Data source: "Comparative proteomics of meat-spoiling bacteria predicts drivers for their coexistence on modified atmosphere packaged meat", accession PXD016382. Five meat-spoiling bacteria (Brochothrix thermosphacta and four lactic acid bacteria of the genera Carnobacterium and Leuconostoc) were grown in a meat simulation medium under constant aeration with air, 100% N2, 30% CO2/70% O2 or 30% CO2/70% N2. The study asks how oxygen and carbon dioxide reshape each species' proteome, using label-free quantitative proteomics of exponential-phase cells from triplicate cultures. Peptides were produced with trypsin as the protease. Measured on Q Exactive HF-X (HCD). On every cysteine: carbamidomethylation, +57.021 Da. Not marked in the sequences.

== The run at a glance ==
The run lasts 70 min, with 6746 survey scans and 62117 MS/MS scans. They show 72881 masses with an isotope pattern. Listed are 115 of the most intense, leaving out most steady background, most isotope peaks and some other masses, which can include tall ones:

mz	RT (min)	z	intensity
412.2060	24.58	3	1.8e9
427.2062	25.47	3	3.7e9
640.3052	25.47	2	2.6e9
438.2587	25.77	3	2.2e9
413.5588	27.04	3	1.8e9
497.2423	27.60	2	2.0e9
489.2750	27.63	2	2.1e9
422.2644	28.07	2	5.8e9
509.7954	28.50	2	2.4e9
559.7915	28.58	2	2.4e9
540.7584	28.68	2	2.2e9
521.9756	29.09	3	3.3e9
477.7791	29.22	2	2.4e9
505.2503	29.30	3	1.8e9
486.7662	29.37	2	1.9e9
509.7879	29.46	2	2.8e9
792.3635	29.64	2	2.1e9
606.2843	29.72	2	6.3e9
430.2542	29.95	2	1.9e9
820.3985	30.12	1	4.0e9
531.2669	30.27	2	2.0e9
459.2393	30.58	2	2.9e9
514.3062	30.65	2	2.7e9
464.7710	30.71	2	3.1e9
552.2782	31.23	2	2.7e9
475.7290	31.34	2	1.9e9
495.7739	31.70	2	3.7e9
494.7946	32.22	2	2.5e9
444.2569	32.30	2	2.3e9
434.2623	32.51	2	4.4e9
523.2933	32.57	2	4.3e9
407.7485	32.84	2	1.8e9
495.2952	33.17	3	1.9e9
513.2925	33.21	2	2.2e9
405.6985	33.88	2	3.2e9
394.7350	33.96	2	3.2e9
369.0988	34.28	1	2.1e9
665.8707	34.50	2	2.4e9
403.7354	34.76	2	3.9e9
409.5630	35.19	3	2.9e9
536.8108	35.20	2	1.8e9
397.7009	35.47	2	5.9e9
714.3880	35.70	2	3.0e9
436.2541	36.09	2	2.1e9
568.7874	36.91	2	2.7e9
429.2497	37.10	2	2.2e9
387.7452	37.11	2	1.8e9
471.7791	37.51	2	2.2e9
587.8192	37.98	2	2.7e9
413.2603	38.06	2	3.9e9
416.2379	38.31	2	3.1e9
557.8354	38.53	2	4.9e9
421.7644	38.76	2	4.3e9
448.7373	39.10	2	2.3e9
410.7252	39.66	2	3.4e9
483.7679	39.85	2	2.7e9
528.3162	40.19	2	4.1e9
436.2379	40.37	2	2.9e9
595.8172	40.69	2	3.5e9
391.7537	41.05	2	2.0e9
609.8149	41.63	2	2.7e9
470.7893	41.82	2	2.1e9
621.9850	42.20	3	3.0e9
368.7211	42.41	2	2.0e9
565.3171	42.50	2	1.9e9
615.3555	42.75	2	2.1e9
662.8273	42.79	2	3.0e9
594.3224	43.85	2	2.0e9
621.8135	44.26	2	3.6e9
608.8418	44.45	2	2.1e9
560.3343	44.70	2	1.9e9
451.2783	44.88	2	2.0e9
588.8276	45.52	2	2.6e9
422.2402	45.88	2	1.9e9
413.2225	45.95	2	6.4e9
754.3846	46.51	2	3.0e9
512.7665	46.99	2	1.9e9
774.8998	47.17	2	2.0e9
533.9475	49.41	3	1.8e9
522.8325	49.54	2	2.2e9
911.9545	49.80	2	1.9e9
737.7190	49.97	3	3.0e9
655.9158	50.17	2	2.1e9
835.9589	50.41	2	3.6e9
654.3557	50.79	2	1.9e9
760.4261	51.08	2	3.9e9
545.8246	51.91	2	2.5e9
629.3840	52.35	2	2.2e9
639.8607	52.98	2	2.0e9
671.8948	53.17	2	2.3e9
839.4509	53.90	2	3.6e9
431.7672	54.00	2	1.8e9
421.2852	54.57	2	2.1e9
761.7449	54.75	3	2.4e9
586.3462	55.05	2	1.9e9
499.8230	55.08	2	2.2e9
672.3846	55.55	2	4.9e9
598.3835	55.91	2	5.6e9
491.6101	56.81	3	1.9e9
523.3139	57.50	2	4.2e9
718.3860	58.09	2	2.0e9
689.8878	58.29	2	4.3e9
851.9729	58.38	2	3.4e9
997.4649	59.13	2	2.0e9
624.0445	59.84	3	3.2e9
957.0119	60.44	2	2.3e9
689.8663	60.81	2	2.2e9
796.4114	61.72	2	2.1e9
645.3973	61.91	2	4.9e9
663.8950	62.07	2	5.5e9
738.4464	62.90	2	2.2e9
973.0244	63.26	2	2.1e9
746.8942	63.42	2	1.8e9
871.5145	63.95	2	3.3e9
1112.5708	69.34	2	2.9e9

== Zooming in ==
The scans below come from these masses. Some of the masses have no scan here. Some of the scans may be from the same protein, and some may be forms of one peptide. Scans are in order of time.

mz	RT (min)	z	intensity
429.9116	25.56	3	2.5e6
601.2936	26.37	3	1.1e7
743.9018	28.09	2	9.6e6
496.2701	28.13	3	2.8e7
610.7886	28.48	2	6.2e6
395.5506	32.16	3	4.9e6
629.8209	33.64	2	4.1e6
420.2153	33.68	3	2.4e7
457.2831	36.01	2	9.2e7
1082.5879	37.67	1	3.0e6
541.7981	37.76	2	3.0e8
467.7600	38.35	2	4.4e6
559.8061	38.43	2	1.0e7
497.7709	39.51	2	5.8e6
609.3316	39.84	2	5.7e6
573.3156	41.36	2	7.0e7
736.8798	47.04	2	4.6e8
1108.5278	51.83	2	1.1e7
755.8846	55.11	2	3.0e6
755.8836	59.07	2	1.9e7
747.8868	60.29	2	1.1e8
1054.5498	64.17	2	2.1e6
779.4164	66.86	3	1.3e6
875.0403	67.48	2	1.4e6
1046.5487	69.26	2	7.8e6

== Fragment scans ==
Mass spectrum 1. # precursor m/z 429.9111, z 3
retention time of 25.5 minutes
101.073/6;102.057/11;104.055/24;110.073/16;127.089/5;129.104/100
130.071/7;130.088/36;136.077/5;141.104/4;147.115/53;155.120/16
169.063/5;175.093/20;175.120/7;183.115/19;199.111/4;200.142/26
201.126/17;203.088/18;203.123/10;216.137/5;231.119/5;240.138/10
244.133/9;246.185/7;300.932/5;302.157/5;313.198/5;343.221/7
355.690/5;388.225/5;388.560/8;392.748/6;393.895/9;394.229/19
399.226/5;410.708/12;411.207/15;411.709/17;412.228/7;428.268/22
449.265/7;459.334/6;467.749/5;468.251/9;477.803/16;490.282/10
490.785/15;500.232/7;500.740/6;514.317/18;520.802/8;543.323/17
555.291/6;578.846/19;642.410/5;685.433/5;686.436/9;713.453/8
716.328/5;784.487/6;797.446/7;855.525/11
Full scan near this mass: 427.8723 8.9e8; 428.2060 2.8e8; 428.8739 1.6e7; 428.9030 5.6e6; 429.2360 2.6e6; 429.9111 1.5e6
Marked peaks:
175.120  y1 +R
514.317  y4 +PNK
642.410  y5 +K
713.453  y6 +A
784.487  y7 +A
392.748  y7++
855.525  y8 +A
428.268  y8++
477.803  y9++ +V
543.323  y10++ +M
578.846  y11++ +A
203.088  b2 +MA
313.198  y5-NH3++
175.093  a2
302.157  int AMV
104.055  imm. M
Sequences that fit:
1) MAMVAAAKPNKR 99%

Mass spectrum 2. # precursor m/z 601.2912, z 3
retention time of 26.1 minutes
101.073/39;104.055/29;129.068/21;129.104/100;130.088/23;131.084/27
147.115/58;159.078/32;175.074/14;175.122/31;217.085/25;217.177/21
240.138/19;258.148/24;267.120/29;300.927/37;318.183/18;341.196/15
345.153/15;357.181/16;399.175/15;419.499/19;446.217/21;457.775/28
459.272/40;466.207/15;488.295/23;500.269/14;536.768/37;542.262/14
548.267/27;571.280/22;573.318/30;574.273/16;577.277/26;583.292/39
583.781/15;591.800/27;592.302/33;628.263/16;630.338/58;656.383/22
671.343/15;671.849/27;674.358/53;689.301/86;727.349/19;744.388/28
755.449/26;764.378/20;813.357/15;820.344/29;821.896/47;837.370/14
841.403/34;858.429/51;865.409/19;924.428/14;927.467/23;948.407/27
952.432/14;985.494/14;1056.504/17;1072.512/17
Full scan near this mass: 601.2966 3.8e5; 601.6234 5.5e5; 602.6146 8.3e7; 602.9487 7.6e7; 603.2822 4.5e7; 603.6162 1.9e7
Marked peaks: none
Sequences that fit: no peptide assigned

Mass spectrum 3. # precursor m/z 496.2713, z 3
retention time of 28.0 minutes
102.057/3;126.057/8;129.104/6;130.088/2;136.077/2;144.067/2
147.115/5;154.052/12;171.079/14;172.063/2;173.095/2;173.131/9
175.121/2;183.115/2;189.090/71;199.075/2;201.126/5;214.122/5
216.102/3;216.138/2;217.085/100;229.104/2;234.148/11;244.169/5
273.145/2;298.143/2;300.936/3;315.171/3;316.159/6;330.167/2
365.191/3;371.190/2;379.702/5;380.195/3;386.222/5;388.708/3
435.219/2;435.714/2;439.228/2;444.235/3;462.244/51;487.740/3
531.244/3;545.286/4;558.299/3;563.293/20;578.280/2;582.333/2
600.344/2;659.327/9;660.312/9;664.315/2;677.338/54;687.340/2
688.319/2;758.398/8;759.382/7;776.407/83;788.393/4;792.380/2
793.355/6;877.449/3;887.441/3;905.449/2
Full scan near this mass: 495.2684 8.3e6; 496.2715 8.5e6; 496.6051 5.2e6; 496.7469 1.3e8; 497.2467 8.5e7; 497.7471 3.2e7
Marked peaks:
147.115  y1 +K
244.169  y2 +P
558.299  y5 +DAQ
687.340  y6 +E
788.393  y7 +T
444.235  y8++ +V
600.344  b6
129.104  y1-H2O
130.088  y1-NH3
435.714  y8-NH3++
582.333  b6-H2O
102.057  a1
Sequences that fit:
1) EKTAAVVTEDAQPK 90%

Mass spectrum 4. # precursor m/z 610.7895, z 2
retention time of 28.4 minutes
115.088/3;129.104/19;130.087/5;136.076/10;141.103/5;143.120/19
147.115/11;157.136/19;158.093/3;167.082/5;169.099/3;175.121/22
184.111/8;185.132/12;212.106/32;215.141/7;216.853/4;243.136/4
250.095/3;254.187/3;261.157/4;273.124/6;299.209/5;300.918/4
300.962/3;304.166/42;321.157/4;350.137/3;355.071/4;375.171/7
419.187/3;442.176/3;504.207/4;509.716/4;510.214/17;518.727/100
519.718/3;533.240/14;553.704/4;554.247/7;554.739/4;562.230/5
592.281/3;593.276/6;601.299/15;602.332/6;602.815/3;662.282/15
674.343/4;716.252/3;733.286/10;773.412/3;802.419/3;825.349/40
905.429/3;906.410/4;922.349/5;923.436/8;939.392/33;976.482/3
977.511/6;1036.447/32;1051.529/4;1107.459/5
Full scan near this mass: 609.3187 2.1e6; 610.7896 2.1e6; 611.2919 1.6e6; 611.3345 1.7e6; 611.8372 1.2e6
Marked peaks:
175.121  y1 +R
304.166  y2 +E
533.240  y4 +ND
662.282  y5 +E
825.349  y6 +Y
939.392  y7 +N
1036.447  y8 +P
518.727  y8++
554.247  y9++ +A
185.132  b2 +IA
158.093  y1-NH3
510.214  y8-NH3++
157.136  a2
254.187  a3
141.103  int AP-CO
169.099  int AP
184.111  int PN-CO
212.106  int PN
375.171  int PNY
733.286  int PNYEND
136.076  imm. Y
Sequences that fit:
1) IAPNYENDER 99%

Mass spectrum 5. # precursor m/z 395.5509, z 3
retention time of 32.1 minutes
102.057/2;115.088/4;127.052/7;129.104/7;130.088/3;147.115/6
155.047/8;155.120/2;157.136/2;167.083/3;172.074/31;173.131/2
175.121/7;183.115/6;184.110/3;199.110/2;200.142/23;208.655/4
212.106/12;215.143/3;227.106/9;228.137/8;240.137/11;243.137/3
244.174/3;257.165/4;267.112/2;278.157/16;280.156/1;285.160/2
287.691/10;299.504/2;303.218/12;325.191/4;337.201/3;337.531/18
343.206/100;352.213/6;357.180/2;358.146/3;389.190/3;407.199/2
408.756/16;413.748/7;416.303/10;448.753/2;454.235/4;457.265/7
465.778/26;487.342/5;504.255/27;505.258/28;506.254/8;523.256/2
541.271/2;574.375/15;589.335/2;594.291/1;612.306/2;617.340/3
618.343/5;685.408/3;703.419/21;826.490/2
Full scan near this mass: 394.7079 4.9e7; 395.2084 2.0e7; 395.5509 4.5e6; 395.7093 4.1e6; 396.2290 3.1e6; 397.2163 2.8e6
Marked peaks: none
Sequences that fit: no confident match

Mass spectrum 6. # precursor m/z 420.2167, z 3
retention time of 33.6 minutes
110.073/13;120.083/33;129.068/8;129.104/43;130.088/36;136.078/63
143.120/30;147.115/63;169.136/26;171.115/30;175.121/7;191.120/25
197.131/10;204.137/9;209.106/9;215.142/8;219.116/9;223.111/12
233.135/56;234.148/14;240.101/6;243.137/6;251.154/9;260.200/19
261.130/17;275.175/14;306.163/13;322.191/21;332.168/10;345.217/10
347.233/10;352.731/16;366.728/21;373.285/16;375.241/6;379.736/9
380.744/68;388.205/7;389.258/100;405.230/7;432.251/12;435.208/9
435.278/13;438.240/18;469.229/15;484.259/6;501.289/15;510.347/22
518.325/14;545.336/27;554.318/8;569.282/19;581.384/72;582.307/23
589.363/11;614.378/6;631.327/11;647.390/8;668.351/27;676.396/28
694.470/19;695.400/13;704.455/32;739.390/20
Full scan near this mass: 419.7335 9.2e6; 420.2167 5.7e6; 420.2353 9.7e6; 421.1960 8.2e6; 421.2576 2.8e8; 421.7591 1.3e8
Marked peaks:
147.115  y1 +K
484.259  y4 +EAH
631.327  y5 +F
130.088  y1-NH3
110.073  imm. H
120.083  imm. F
Sequences that fit:
1) NQANSLFEAHK 35%
2) another sequence or form 65%

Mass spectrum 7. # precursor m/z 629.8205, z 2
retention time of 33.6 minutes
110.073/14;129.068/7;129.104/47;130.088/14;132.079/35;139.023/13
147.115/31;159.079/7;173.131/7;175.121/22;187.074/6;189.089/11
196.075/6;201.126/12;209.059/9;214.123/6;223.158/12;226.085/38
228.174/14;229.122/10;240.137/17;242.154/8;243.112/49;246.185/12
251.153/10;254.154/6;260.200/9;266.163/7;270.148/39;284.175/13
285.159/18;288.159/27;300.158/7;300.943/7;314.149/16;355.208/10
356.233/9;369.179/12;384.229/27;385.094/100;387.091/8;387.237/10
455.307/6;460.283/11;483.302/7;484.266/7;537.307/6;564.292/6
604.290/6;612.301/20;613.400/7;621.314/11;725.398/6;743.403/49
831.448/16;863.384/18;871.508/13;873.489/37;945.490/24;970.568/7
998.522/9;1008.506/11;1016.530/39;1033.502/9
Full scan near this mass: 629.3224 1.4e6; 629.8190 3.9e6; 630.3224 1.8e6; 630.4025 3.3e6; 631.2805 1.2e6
Marked peaks:
147.115  y1 +K
284.175  y2 +H
831.448  y7
945.490  y8 +N
1016.530  y9 +A
243.112  b2 +NQ
314.149  b3 +A
129.104  y1-H2O
130.088  y1-NH3
266.163  y2-H2O
998.522  y9-H2O
226.085  b2-NH3
110.073  imm. H
Sequences that fit:
1) NQANSLFEAHK 99%

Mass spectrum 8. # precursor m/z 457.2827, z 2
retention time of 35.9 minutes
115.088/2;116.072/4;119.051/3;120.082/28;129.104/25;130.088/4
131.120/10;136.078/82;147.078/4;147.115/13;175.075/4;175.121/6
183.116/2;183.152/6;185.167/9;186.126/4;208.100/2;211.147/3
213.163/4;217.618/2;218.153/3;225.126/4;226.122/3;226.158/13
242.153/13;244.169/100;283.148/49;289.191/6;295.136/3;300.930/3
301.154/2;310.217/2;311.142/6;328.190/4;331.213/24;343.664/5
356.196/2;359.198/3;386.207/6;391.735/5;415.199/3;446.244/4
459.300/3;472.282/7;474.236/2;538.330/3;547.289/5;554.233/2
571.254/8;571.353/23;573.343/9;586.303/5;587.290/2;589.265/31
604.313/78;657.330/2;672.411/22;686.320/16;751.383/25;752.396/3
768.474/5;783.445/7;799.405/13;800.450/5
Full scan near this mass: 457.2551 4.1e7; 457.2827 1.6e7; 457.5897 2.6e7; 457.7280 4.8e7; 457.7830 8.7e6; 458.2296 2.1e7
Marked peaks:
147.115  y1 +K
218.153  y2 +A
289.191  y3 +A
459.300  y5 +GL
573.343  y6 +N
672.411  y7 +V
242.153  b2 +IQ
129.104  y1-H2O
130.088  y1-NH3
783.445  y8-NH3
225.126  b2-NH3
Sequences that fit:
1) IQVNGLAAK 90%

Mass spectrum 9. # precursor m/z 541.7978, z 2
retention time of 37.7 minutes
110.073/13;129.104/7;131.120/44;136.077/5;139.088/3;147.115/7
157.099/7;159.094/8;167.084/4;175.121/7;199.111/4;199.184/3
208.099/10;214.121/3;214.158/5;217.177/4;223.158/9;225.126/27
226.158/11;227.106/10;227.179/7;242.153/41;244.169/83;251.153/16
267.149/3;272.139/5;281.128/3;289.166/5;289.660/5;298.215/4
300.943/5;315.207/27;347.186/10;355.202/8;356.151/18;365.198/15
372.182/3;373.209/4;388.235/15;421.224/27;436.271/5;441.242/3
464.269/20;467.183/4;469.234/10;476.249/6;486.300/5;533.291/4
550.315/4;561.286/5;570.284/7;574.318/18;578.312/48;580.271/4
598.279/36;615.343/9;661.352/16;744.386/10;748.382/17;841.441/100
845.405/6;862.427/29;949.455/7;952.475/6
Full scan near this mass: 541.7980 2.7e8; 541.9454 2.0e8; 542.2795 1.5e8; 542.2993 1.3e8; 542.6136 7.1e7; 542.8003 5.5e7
Marked peaks:
147.115  y1 +K
244.169  y2 +P
373.209  y3 +E
486.300  y4 +L
615.343  y5 +E
744.386  y6 +E
841.441  y7 +P
421.224  y7++
242.153  b2 +IQ
129.104  y1-H2O
226.158  y2-H2O
355.202  y3-H2O
952.475  y8-NH3
476.249  y8-H2O++
225.126  b2-NH3
580.271  b5-NH3
214.158  a2
356.151  int PEE
372.182  int EEL
469.234  int PEEL
598.279  int PEELE
Sequences that fit:
1) IQPEELEPK 99%
Probably co-isolated: HLNVNPSNSSWVNR/3 at m/z 541.95, with y1 175.121, b2 251.153, y2 289.166, b3 365.198, y3 388.235, b4 464.269, y4 574.318, b5 578.312, y5 661.352, y6 748.382, y7 862.427, y8 949.455

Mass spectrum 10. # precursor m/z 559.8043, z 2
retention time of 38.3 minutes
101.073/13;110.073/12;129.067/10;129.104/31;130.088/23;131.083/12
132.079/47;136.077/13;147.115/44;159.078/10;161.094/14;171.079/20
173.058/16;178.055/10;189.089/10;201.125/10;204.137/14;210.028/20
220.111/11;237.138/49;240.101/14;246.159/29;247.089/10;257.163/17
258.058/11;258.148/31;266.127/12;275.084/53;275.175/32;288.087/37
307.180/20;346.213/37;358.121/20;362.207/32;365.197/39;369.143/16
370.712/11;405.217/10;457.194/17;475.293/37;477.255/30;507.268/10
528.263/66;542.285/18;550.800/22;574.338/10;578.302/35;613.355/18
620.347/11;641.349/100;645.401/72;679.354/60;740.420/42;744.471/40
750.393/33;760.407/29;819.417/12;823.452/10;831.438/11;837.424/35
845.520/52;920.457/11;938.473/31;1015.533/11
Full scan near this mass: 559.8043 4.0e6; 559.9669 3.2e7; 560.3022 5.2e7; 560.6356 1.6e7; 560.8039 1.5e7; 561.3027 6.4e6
Marked peaks:
147.115  y1 +K
507.268  y4 +QTM
620.347  y5 +I
130.088  y1-NH3
240.101  b2-NH3
369.143  b3-NH3
101.073  a1
550.800  parent-H2O++
Sequences that fit:
1) QQELIQTMK 90%

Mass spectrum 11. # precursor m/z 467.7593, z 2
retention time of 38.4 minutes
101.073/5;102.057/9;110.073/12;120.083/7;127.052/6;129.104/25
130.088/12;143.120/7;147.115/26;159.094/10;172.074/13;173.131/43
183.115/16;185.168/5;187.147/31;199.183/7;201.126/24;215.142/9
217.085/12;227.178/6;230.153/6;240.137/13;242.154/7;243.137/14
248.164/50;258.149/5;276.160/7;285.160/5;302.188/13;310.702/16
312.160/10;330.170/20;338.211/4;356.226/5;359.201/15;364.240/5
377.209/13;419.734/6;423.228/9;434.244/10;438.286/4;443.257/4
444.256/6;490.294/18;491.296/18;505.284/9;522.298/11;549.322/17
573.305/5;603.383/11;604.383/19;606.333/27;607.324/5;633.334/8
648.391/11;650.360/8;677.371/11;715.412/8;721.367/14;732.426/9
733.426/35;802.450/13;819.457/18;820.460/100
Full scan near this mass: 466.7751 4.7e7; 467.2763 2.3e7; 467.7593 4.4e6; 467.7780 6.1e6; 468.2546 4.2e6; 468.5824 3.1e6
Marked peaks:
147.115  y1 +K
276.160  y2 +E
423.228  y3 +F
522.298  y4 +V
650.360  y5 +Q
172.074  b2 +GN
285.160  b3 +I
129.104  y1-H2O
130.088  y1-NH3
258.149  y2-H2O
633.334  y5-NH3
101.073  imm. Q
102.057  imm. E
120.083  imm. F
Sequences that fit:
1) GNIQVFEK 90%
Probably co-isolated: ISEILETK/2 at m/z 466.78, with b2 201.126, y2 248.164, b3 330.170, y3 377.209, b4 443.257, y4 490.294, y5 603.383, y6 732.426, y7 819.457

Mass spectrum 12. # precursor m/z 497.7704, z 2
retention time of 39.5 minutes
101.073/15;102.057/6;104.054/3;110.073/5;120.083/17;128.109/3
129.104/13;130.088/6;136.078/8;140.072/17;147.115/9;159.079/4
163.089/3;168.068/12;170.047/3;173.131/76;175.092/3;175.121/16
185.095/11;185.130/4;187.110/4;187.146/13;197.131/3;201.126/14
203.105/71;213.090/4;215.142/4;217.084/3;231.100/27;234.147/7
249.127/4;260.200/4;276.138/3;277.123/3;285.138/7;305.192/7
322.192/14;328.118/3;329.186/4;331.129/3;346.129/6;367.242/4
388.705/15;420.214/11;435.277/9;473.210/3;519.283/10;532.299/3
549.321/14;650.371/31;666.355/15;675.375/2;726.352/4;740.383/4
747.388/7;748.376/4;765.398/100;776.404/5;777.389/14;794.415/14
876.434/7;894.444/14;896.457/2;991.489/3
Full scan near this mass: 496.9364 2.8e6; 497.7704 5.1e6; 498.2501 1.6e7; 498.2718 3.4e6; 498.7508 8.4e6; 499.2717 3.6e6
Marked peaks:
147.115  y1 +K
234.147  y2 +S
420.214  y4 +DA
519.283  y5 +V
666.355  y6 +F
794.415  y7 +Q
201.126  b2 +SI
329.186  b3 +Q
129.104  y1-H2O
130.088  y1-NH3
776.404  y7-H2O
777.389  y7-NH3
388.705  y7-H2O++
173.131  a2
101.073  imm. Q
120.083  imm. F
Sequences that fit:
1) SIQFVDASK 99%
Probably co-isolated: TEDTNLFR/2 at m/z 498.25, with y1 175.121, b2 231.100, y2 322.192, b3 346.129, y3 435.277, y4 549.321, y5 650.371, y6 765.398, y7 894.444

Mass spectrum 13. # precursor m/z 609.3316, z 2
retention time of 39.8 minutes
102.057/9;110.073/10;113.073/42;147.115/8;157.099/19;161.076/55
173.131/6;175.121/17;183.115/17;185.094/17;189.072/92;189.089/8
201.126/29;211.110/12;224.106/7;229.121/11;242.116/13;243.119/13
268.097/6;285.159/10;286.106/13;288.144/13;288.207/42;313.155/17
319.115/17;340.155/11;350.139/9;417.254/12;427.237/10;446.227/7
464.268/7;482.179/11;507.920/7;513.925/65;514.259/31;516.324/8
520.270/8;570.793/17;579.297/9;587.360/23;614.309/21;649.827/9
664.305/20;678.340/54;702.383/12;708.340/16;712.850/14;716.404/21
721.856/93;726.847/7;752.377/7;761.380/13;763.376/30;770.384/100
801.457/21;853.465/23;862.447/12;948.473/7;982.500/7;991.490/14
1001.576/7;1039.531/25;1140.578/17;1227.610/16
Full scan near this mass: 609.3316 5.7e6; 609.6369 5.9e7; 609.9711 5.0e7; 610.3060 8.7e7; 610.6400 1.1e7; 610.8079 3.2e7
Marked peaks:
147.115  y1 +K
702.383  y6
801.457  y7 +V
1001.576  y9 +SI
286.106  b3-H2O
189.089  a2
Sequences that fit:
1) DTSIVNEQALK 90%

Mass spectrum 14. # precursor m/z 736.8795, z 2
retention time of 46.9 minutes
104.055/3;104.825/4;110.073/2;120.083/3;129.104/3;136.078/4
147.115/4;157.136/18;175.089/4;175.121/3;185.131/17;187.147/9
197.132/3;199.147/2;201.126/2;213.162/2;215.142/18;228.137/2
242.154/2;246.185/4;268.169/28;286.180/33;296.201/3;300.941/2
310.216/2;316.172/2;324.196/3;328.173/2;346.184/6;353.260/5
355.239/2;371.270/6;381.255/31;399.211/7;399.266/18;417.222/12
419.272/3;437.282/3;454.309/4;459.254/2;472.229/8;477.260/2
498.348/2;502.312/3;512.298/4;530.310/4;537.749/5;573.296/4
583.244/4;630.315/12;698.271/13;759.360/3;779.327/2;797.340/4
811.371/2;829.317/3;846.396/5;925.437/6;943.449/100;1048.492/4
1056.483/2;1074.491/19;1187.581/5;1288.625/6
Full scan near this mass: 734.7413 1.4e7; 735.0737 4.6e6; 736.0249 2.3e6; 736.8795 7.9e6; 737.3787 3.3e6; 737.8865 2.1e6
Marked peaks:
147.115  y1 +K
246.185  y2 +V
573.296  y5 +PDD
630.315  y6 +G
759.360  y7 +E
846.396  y8 +S
943.449  y9 +P
472.229  y9++
1074.491  y10 +M
537.749  y10++
1187.581  y11 +L
1288.625  y12 +T
185.131  b2 +AI
286.180  b3 +T
399.266  b4 +L
530.310  b5 +M
129.104  y1-H2O
925.437  y9-H2O
1056.483  y10-H2O
268.169  b3-H2O
381.255  b4-H2O
512.298  b5-H2O
157.136  a2
371.270  a4
502.312  a5
187.147  int IT-CO
197.132  int IT-H2O
215.142  int IT
328.173  int TLM-H2O
346.184  int TLM
583.244  int PSEGPD
104.055  imm. M
Sequences that fit:
1) AITLMPSEGPDDVK 99%

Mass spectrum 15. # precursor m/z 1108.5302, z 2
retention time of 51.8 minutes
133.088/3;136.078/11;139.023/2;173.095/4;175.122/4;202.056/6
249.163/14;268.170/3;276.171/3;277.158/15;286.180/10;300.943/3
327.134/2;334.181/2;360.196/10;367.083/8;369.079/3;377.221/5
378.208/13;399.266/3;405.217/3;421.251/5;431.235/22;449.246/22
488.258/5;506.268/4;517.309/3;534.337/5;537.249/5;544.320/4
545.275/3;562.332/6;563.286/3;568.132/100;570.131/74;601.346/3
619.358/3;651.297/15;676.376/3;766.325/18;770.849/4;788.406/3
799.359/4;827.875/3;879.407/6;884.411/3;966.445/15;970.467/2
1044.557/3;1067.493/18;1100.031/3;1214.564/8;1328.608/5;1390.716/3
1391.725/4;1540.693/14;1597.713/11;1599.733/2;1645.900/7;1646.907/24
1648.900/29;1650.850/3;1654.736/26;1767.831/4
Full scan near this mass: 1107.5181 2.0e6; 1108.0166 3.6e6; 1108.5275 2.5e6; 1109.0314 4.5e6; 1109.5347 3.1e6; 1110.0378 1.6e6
Marked peaks:
175.122  y1 +R
276.171  y2 +T
377.221  y3 +T
537.249  y4 +C
651.297  y5 +N
766.325  y6 +D
879.407  y7 +I
966.445  y8 +S
1067.493  y9 +T
1214.564  y10 +F
1328.608  y11 +N
1540.693  y13 +PD
770.849  y13++
1597.713  y14 +G
799.359  y14++
1654.736  y15 +G
827.875  y15++
1767.831  y16 +L
884.411  y16++
277.158  b2 +YI
378.208  b3 +T
449.246  b4 +A
562.332  b5 +L
619.358  b6 +G
676.376  b7 +G
360.196  b3-H2O
431.235  b4-H2O
544.320  b5-H2O
601.346  b6-H2O
249.163  a2
421.251  a4
534.337  a5
173.095  int TA
268.170  int ITA-H2O
286.180  int ITA
327.134  int PDN
399.266  int ITAL
136.078  imm. Y
Sequences that fit:
1) YITALGGPDNFTSIDNCTTR 99%

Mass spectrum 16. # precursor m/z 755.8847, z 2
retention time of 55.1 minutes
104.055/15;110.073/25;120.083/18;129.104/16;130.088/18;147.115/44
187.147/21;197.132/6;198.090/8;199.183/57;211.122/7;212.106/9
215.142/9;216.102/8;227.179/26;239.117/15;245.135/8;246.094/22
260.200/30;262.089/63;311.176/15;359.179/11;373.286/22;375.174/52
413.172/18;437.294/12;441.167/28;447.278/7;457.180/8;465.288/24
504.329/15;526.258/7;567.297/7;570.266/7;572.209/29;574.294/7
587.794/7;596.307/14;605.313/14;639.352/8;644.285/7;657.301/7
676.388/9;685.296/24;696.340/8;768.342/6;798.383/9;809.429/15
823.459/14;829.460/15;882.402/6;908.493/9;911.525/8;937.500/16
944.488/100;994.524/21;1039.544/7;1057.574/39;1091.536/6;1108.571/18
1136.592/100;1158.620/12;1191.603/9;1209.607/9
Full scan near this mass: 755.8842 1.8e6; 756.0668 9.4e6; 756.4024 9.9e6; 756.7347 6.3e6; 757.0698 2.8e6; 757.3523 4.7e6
Marked peaks:
567.297  y5
696.340  y6 +E
809.429  y7 +I
908.493  y8 +V
1039.544  y9 +M
1136.592  y10 +P
262.089  b2 +M[+15.9949]N
375.174  b3 +L
198.090  b2-CH4SO
311.176  b3-CH4SO
104.055  imm. M
Sequences that fit:
1) M[+15.9949]NLPMVIEAYASR 99%

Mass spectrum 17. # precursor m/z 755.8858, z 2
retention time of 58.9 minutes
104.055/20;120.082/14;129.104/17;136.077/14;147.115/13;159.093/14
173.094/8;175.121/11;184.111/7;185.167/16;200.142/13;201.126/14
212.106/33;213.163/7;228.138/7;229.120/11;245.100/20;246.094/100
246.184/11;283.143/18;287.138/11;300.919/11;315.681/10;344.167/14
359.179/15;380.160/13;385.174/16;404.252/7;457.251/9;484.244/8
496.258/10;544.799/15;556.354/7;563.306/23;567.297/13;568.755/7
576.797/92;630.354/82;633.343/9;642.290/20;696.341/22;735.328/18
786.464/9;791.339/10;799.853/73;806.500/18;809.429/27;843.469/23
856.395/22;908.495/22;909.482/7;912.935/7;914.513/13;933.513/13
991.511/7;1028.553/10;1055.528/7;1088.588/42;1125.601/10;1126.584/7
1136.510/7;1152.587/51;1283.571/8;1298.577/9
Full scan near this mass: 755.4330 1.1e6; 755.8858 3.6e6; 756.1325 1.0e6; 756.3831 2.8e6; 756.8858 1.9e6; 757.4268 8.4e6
Same precursor as scan 16, but 4 min later. A modification may sit on another residue here, which would move the fragments between the two sites. Recurring here: that scan's y5, y6, y7 and y8.
Marked peaks:
175.121  y1 +R
496.258  y4 +YAS
567.297  y5 +A
696.341  y6 +E
809.429  y7 +I
908.495  y8 +V
1055.528  y9 +M[+15.9949]
1152.587  y10 +P
576.797  y10++
633.343  y11++ +L
246.094  b2 +MN
359.179  b3 +L
1088.588  y10-CH4SO
544.799  y10-CH4SO++
344.167  int PM[+15.9949]V
457.251  int LPM[+15.9949]V
104.055  imm. M
136.077  imm. Y
Sequences that fit:
1) MNLPM[+15.9949]VIEAYASR 99%

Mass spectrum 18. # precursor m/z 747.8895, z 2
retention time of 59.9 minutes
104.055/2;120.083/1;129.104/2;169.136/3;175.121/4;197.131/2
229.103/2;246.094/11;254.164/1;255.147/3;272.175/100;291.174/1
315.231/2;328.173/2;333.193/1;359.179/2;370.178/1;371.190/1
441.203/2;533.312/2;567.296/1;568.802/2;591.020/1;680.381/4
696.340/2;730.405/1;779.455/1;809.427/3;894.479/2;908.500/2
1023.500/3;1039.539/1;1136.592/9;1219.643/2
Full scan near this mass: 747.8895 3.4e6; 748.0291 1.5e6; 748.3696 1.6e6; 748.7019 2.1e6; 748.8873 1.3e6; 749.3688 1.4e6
Against scan 16, the neutral mass is about 15.99 Da lighter. Recurring here: that scan's y5, y6, y7, y8, y9 and y10. Shifted by that mass: that scan's b2 to 246.094, b3 to 359.179.
Marked peaks:
175.121  y1 +R
333.193  y3 +AS
567.296  y5 +AY
696.340  y6 +E
809.427  y7 +I
908.500  y8 +V
1039.539  y9 +M
1136.592  y10 +P
568.802  y10++
246.094  b2 +MN
359.179  b3 +L
328.173  int PMV
104.055  imm. M
Sequences that fit:
1) MNLPMVIEAYASR 99%

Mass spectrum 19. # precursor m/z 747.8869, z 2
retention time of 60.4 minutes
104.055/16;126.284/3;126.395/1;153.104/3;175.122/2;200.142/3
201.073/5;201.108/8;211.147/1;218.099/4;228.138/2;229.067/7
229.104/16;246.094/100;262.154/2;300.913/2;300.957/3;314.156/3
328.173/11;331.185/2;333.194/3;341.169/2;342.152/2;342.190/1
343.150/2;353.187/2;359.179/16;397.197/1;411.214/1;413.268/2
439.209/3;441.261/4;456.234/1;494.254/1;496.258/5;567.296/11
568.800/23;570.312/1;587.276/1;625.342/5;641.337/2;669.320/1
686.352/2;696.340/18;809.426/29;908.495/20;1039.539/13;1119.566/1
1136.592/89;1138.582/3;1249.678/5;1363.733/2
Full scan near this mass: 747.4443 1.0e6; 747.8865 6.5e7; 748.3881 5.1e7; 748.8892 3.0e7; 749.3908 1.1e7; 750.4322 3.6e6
Same precursor as scan 18 and at about the same time. Shared peaks include scan 18's y3, y5, y6, y7, y8, y9, y10 and y10++.
Marked peaks:
175.122  y1 +R
262.154  y2 +S
333.194  y3 +A
496.258  y4 +Y
567.296  y5 +A
696.340  y6 +E
809.426  y7 +I
908.495  y8 +V
1039.539  y9 +M
1136.592  y10 +P
568.800  y10++
1249.678  y11 +L
625.342  y11++
1363.733  y12 +N
246.094  b2 +MN
359.179  b3 +L
456.234  b4 +P
587.276  b5 +M
686.352  b6 +V
1119.566  y10-NH3
229.067  b2-NH3
341.169  b3-H2O
342.152  b3-NH3
439.209  b4-NH3
669.320  b6-NH3
218.099  a2
331.185  a3
200.142  int NL-CO
201.108  int PM-CO
211.147  int LP
228.138  int NL
229.104  int PM
328.173  int PMV
342.190  int LPM
441.261  int LPMV
641.337  int PMVIEA
104.055  imm. M
Sequences that fit:
1) MNLPMVIEAYASR 99%

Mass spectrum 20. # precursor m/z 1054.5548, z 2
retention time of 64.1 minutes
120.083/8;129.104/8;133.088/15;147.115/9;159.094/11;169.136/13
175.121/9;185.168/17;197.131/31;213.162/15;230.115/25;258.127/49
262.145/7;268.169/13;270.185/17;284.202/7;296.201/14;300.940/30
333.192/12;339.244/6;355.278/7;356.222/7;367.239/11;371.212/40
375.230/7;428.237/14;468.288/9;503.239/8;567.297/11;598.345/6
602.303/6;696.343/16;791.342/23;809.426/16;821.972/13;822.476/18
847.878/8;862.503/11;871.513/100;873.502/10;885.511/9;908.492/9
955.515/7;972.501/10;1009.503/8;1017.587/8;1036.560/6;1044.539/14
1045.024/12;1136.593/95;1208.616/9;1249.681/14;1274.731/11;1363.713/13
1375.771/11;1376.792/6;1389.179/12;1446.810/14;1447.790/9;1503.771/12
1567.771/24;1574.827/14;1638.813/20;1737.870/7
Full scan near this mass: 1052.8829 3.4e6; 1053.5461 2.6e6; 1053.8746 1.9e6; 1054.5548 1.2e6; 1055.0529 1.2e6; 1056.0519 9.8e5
Compared with scan 17, the neutral mass is about 597.34 Da heavier. Shared peaks include scan 17's y1, y5, y6, y7 and y8.
Marked peaks:
175.121  y1 +R
333.192  y3 +AS
567.297  y5 +AY
696.343  y6 +E
809.426  y7 +I
908.492  y8 +V
1136.593  y10 +PM
1249.681  y11 +L
1363.713  y12 +N
1567.771  y14 +GM[+15.9949]
1638.813  y15 +A
1737.870  y16 +V
258.127  b2 +WA
371.212  b3 +I
598.345  b6 +VAG
972.501  b9 +M[+15.9949]NL
1574.827  y15-CH4SO
284.202  int AIV
159.094  imm. W
Sequences that fit:
1) WAIVAGM[+15.9949]NLPMVIEAYASR 99%

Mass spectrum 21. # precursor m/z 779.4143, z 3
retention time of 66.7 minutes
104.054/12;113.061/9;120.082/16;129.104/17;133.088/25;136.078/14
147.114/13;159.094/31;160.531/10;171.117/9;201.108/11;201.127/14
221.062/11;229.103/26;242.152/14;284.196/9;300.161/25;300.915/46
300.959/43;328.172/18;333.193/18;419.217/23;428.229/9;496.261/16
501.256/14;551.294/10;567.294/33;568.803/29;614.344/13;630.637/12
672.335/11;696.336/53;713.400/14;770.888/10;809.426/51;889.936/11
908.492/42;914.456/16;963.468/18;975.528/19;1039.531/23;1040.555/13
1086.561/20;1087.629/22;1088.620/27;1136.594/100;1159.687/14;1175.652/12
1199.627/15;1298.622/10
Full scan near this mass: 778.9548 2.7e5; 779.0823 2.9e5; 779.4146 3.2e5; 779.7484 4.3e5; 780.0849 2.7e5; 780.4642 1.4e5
Marked peaks:
333.193  y3 +ASR
496.261  y4 +Y
567.294  y5 +A
696.336  y6 +E
809.426  y7 +I
908.492  y8 +V
1039.531  y9 +M
1136.594  y10 +P
568.803  y10++
501.256  b4
614.344  b5 +I
713.400  b6 +V
1086.561  b10
1199.627  b11 +L
201.108  int PM-CO
229.103  int PM
328.172  int PMV
104.054  imm. M
136.078  imm. Y
159.094  imm. W
Sequences that fit:
1) DKWAIVAGMNLPMVIEAYASR isolated at M+1 99%

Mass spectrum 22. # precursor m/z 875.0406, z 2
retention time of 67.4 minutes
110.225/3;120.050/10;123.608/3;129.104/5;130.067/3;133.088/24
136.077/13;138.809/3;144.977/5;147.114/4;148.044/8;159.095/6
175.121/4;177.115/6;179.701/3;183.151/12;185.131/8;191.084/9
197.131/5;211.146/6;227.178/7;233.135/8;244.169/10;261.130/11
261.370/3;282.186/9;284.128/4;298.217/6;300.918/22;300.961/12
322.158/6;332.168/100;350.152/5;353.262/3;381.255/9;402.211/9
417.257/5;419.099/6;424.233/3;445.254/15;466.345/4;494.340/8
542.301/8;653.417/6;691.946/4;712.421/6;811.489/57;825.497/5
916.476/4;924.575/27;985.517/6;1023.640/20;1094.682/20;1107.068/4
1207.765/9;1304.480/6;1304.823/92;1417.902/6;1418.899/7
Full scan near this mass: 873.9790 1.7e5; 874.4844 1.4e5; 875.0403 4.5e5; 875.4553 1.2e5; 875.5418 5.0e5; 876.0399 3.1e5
Marked peaks:
175.121  y1 +R
811.489  y8
924.575  y9 +L
1023.640  y10 +V
1094.682  y11 +A
1207.765  y12 +I
1304.823  y13 +P
1417.902  y14 +L
185.131  b2 +AL
332.168  b3 +M[+15.9949]
445.254  b4 +L
542.301  b5 +P
825.497  b8 +IAV
381.255  b4-CH4SO
417.257  a4
183.151  int LP-CO
211.146  int LP
227.178  int LL
233.135  int LM[+15.9949]-CO
261.130  int LM[+15.9949]
282.186  int PIA
494.340  int PIAVL
1418.899  y14 M+1
Sequences that fit:
1) ALM[+15.9949]LPIAVLPAAGLLNR 99%

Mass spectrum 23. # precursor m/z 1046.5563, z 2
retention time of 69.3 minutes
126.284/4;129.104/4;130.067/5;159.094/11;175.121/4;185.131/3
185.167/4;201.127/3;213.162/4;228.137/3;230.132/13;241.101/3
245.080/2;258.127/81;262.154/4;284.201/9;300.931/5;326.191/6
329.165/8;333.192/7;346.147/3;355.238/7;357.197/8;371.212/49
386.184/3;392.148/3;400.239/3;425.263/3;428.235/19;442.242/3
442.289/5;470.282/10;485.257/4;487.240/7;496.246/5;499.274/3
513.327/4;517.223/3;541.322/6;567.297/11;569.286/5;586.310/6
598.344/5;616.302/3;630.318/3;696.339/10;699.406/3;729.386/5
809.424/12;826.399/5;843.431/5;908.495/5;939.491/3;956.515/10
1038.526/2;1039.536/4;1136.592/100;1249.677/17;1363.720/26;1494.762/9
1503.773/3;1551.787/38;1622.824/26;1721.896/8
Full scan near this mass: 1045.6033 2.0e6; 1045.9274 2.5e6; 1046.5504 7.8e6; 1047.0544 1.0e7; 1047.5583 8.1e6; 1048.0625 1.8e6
Relative to scan 20, the neutral mass is about 16.00 Da lighter. Recurring here: scan 20's y3, y5, y6, y7, y8, y10, y11 and y12. Shifted by that mass: that scan's b9 to 956.515, y14 to 1551.787, y15 to 1622.824, y16 to 1721.896.
Marked peaks:
175.121  y1 +R
262.154  y2 +S
333.192  y3 +A
567.297  y5 +AY
696.339  y6 +E
809.424  y7 +I
908.495  y8 +V
1039.536  y9 +M
1136.592  y10 +P
1249.677  y11 +L
1363.720  y12 +N
1494.762  y13 +M
1551.787  y14 +G
1622.824  y15 +A
1721.896  y16 +V
258.127  b2 +WA
371.212  b3 +I
470.282  b4 +V
541.322  b5 +A
598.344  b6 +G
729.386  b7 +M
843.431  b8 +N
956.515  b9 +L
826.399  b8-NH3
939.491  b9-NH3
230.132  a2
442.289  a4
513.327  a5
185.131  int AI
185.167  int IV-CO
213.162  int IV
228.137  int NL
284.201  int AIV
355.238  int AIVA
159.094  imm. W
Sequences that fit:
1) WAIVAGMNLPMVIEAYASR 99%

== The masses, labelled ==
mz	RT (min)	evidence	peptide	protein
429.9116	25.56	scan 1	MAMVAAAKPNKR	PTS mannose transporter subunit IIC (A0A7Z8CZL2)
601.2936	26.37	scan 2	no label	-
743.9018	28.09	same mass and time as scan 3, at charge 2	EKTAAVVTEDAQPK	PTS system mannose-specific EIIAB component (A0A2R8A4Z0)
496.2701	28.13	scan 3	EKTAAVVTEDAQPK	PTS system mannose-specific EIIAB component (A0A2R8A4Z0)
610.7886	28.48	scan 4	IAPNYENDER	Methyltransferase type 12 (A0A7Z8D0P6)
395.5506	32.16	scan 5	no label	-
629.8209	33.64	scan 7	NQANSLFEAHK	PTS system mannose-specific EIIAB component (A0A2R8A4Z0)
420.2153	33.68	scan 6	NQANSLFEAHK (only a guess)	PTS system mannose-specific EIIAB component (A0A2R8A4Z0), if the peptide is right
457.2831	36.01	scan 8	IQVNGLAAK	rqcP
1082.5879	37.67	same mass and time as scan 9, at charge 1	IQPEELEPK	PTS system mannose-specific EIIAB component (A0A2R8A4Z0)
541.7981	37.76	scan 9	IQPEELEPK	PTS system mannose-specific EIIAB component (A0A2R8A4Z0)
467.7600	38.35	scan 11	GNIQVFEK	Methyltransferase type 12 (A0A7Z8D0P6)
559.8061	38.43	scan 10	QQELIQTMK	Methyltransferase type 12 (A0A7Z8D0P6)
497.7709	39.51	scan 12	SIQFVDASK	Methyltransferase type 12 (A0A7Z8D0P6)
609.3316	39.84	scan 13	DTSIVNEQALK	PTS mannose transporter subunit IIC (A0A7Z8CZL2)
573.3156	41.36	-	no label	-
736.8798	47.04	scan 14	AITLMPSEGPDDVK	PTS system mannose-specific EIIAB component (A0A2R8A4Z0)
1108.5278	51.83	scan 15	YITALGGPDNFTSIDNCTTR	PTS mannose transporter subunit IIC (A0A7Z8CZL2)
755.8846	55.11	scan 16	M[+15.9949]NLPMVIEAYASR	PTS system mannose-specific EIIAB component (A0A2R8A4Z0)
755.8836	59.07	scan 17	MNLPM[+15.9949]VIEAYASR	PTS system mannose-specific EIIAB component (A0A2R8A4Z0)
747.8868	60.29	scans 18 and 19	MNLPMVIEAYASR	PTS system mannose-specific EIIAB component (A0A2R8A4Z0)
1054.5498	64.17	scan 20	WAIVAGM[+15.9949]NLPMVIEAYASR	PTS system mannose-specific EIIAB component (A0A2R8A4Z0)
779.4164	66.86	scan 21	DKWAIVAGMNLPMVIEAYASR isolated at M+1	PTS system mannose-specific EIIAB component (A0A2R8A4Z0)
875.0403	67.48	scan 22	ALM[+15.9949]LPIAVLPAAGLLNR	PTS mannose transporter subunit IIC (A0A7Z8CZL2)
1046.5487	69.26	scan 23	WAIVAGMNLPMVIEAYASR	PTS system mannose-specific EIIAB component (A0A2R8A4Z0)

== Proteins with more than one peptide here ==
- Scans 1, 13, 15 and 22: 4 peptides of PTS mannose transporter subunit IIC (CKN69_02765, A0A7Z8CZL2). These scans cover residues 11-27, 243-254, 409-428 and 435-445 of its 481 residues.
- Scans 3, 7, 9, 14, 16, 17, 18, 19, 20, 21 and 23: 7 peptides of PTS system mannose-specific EIIAB component (CKN69_02930, A0A2R8A4Z0). These scans cover residues 32-45, 74-105 and 128-150 of its 331 residues. Scan 6 may belong here too.
- Scans 4, 10, 11 and 12: 4 peptides of Methyltransferase type 12 (CKN69_01285, A0A7Z8D0P6). These scans cover residues 2-19, 62-70 and 159-167 of its 201 residues.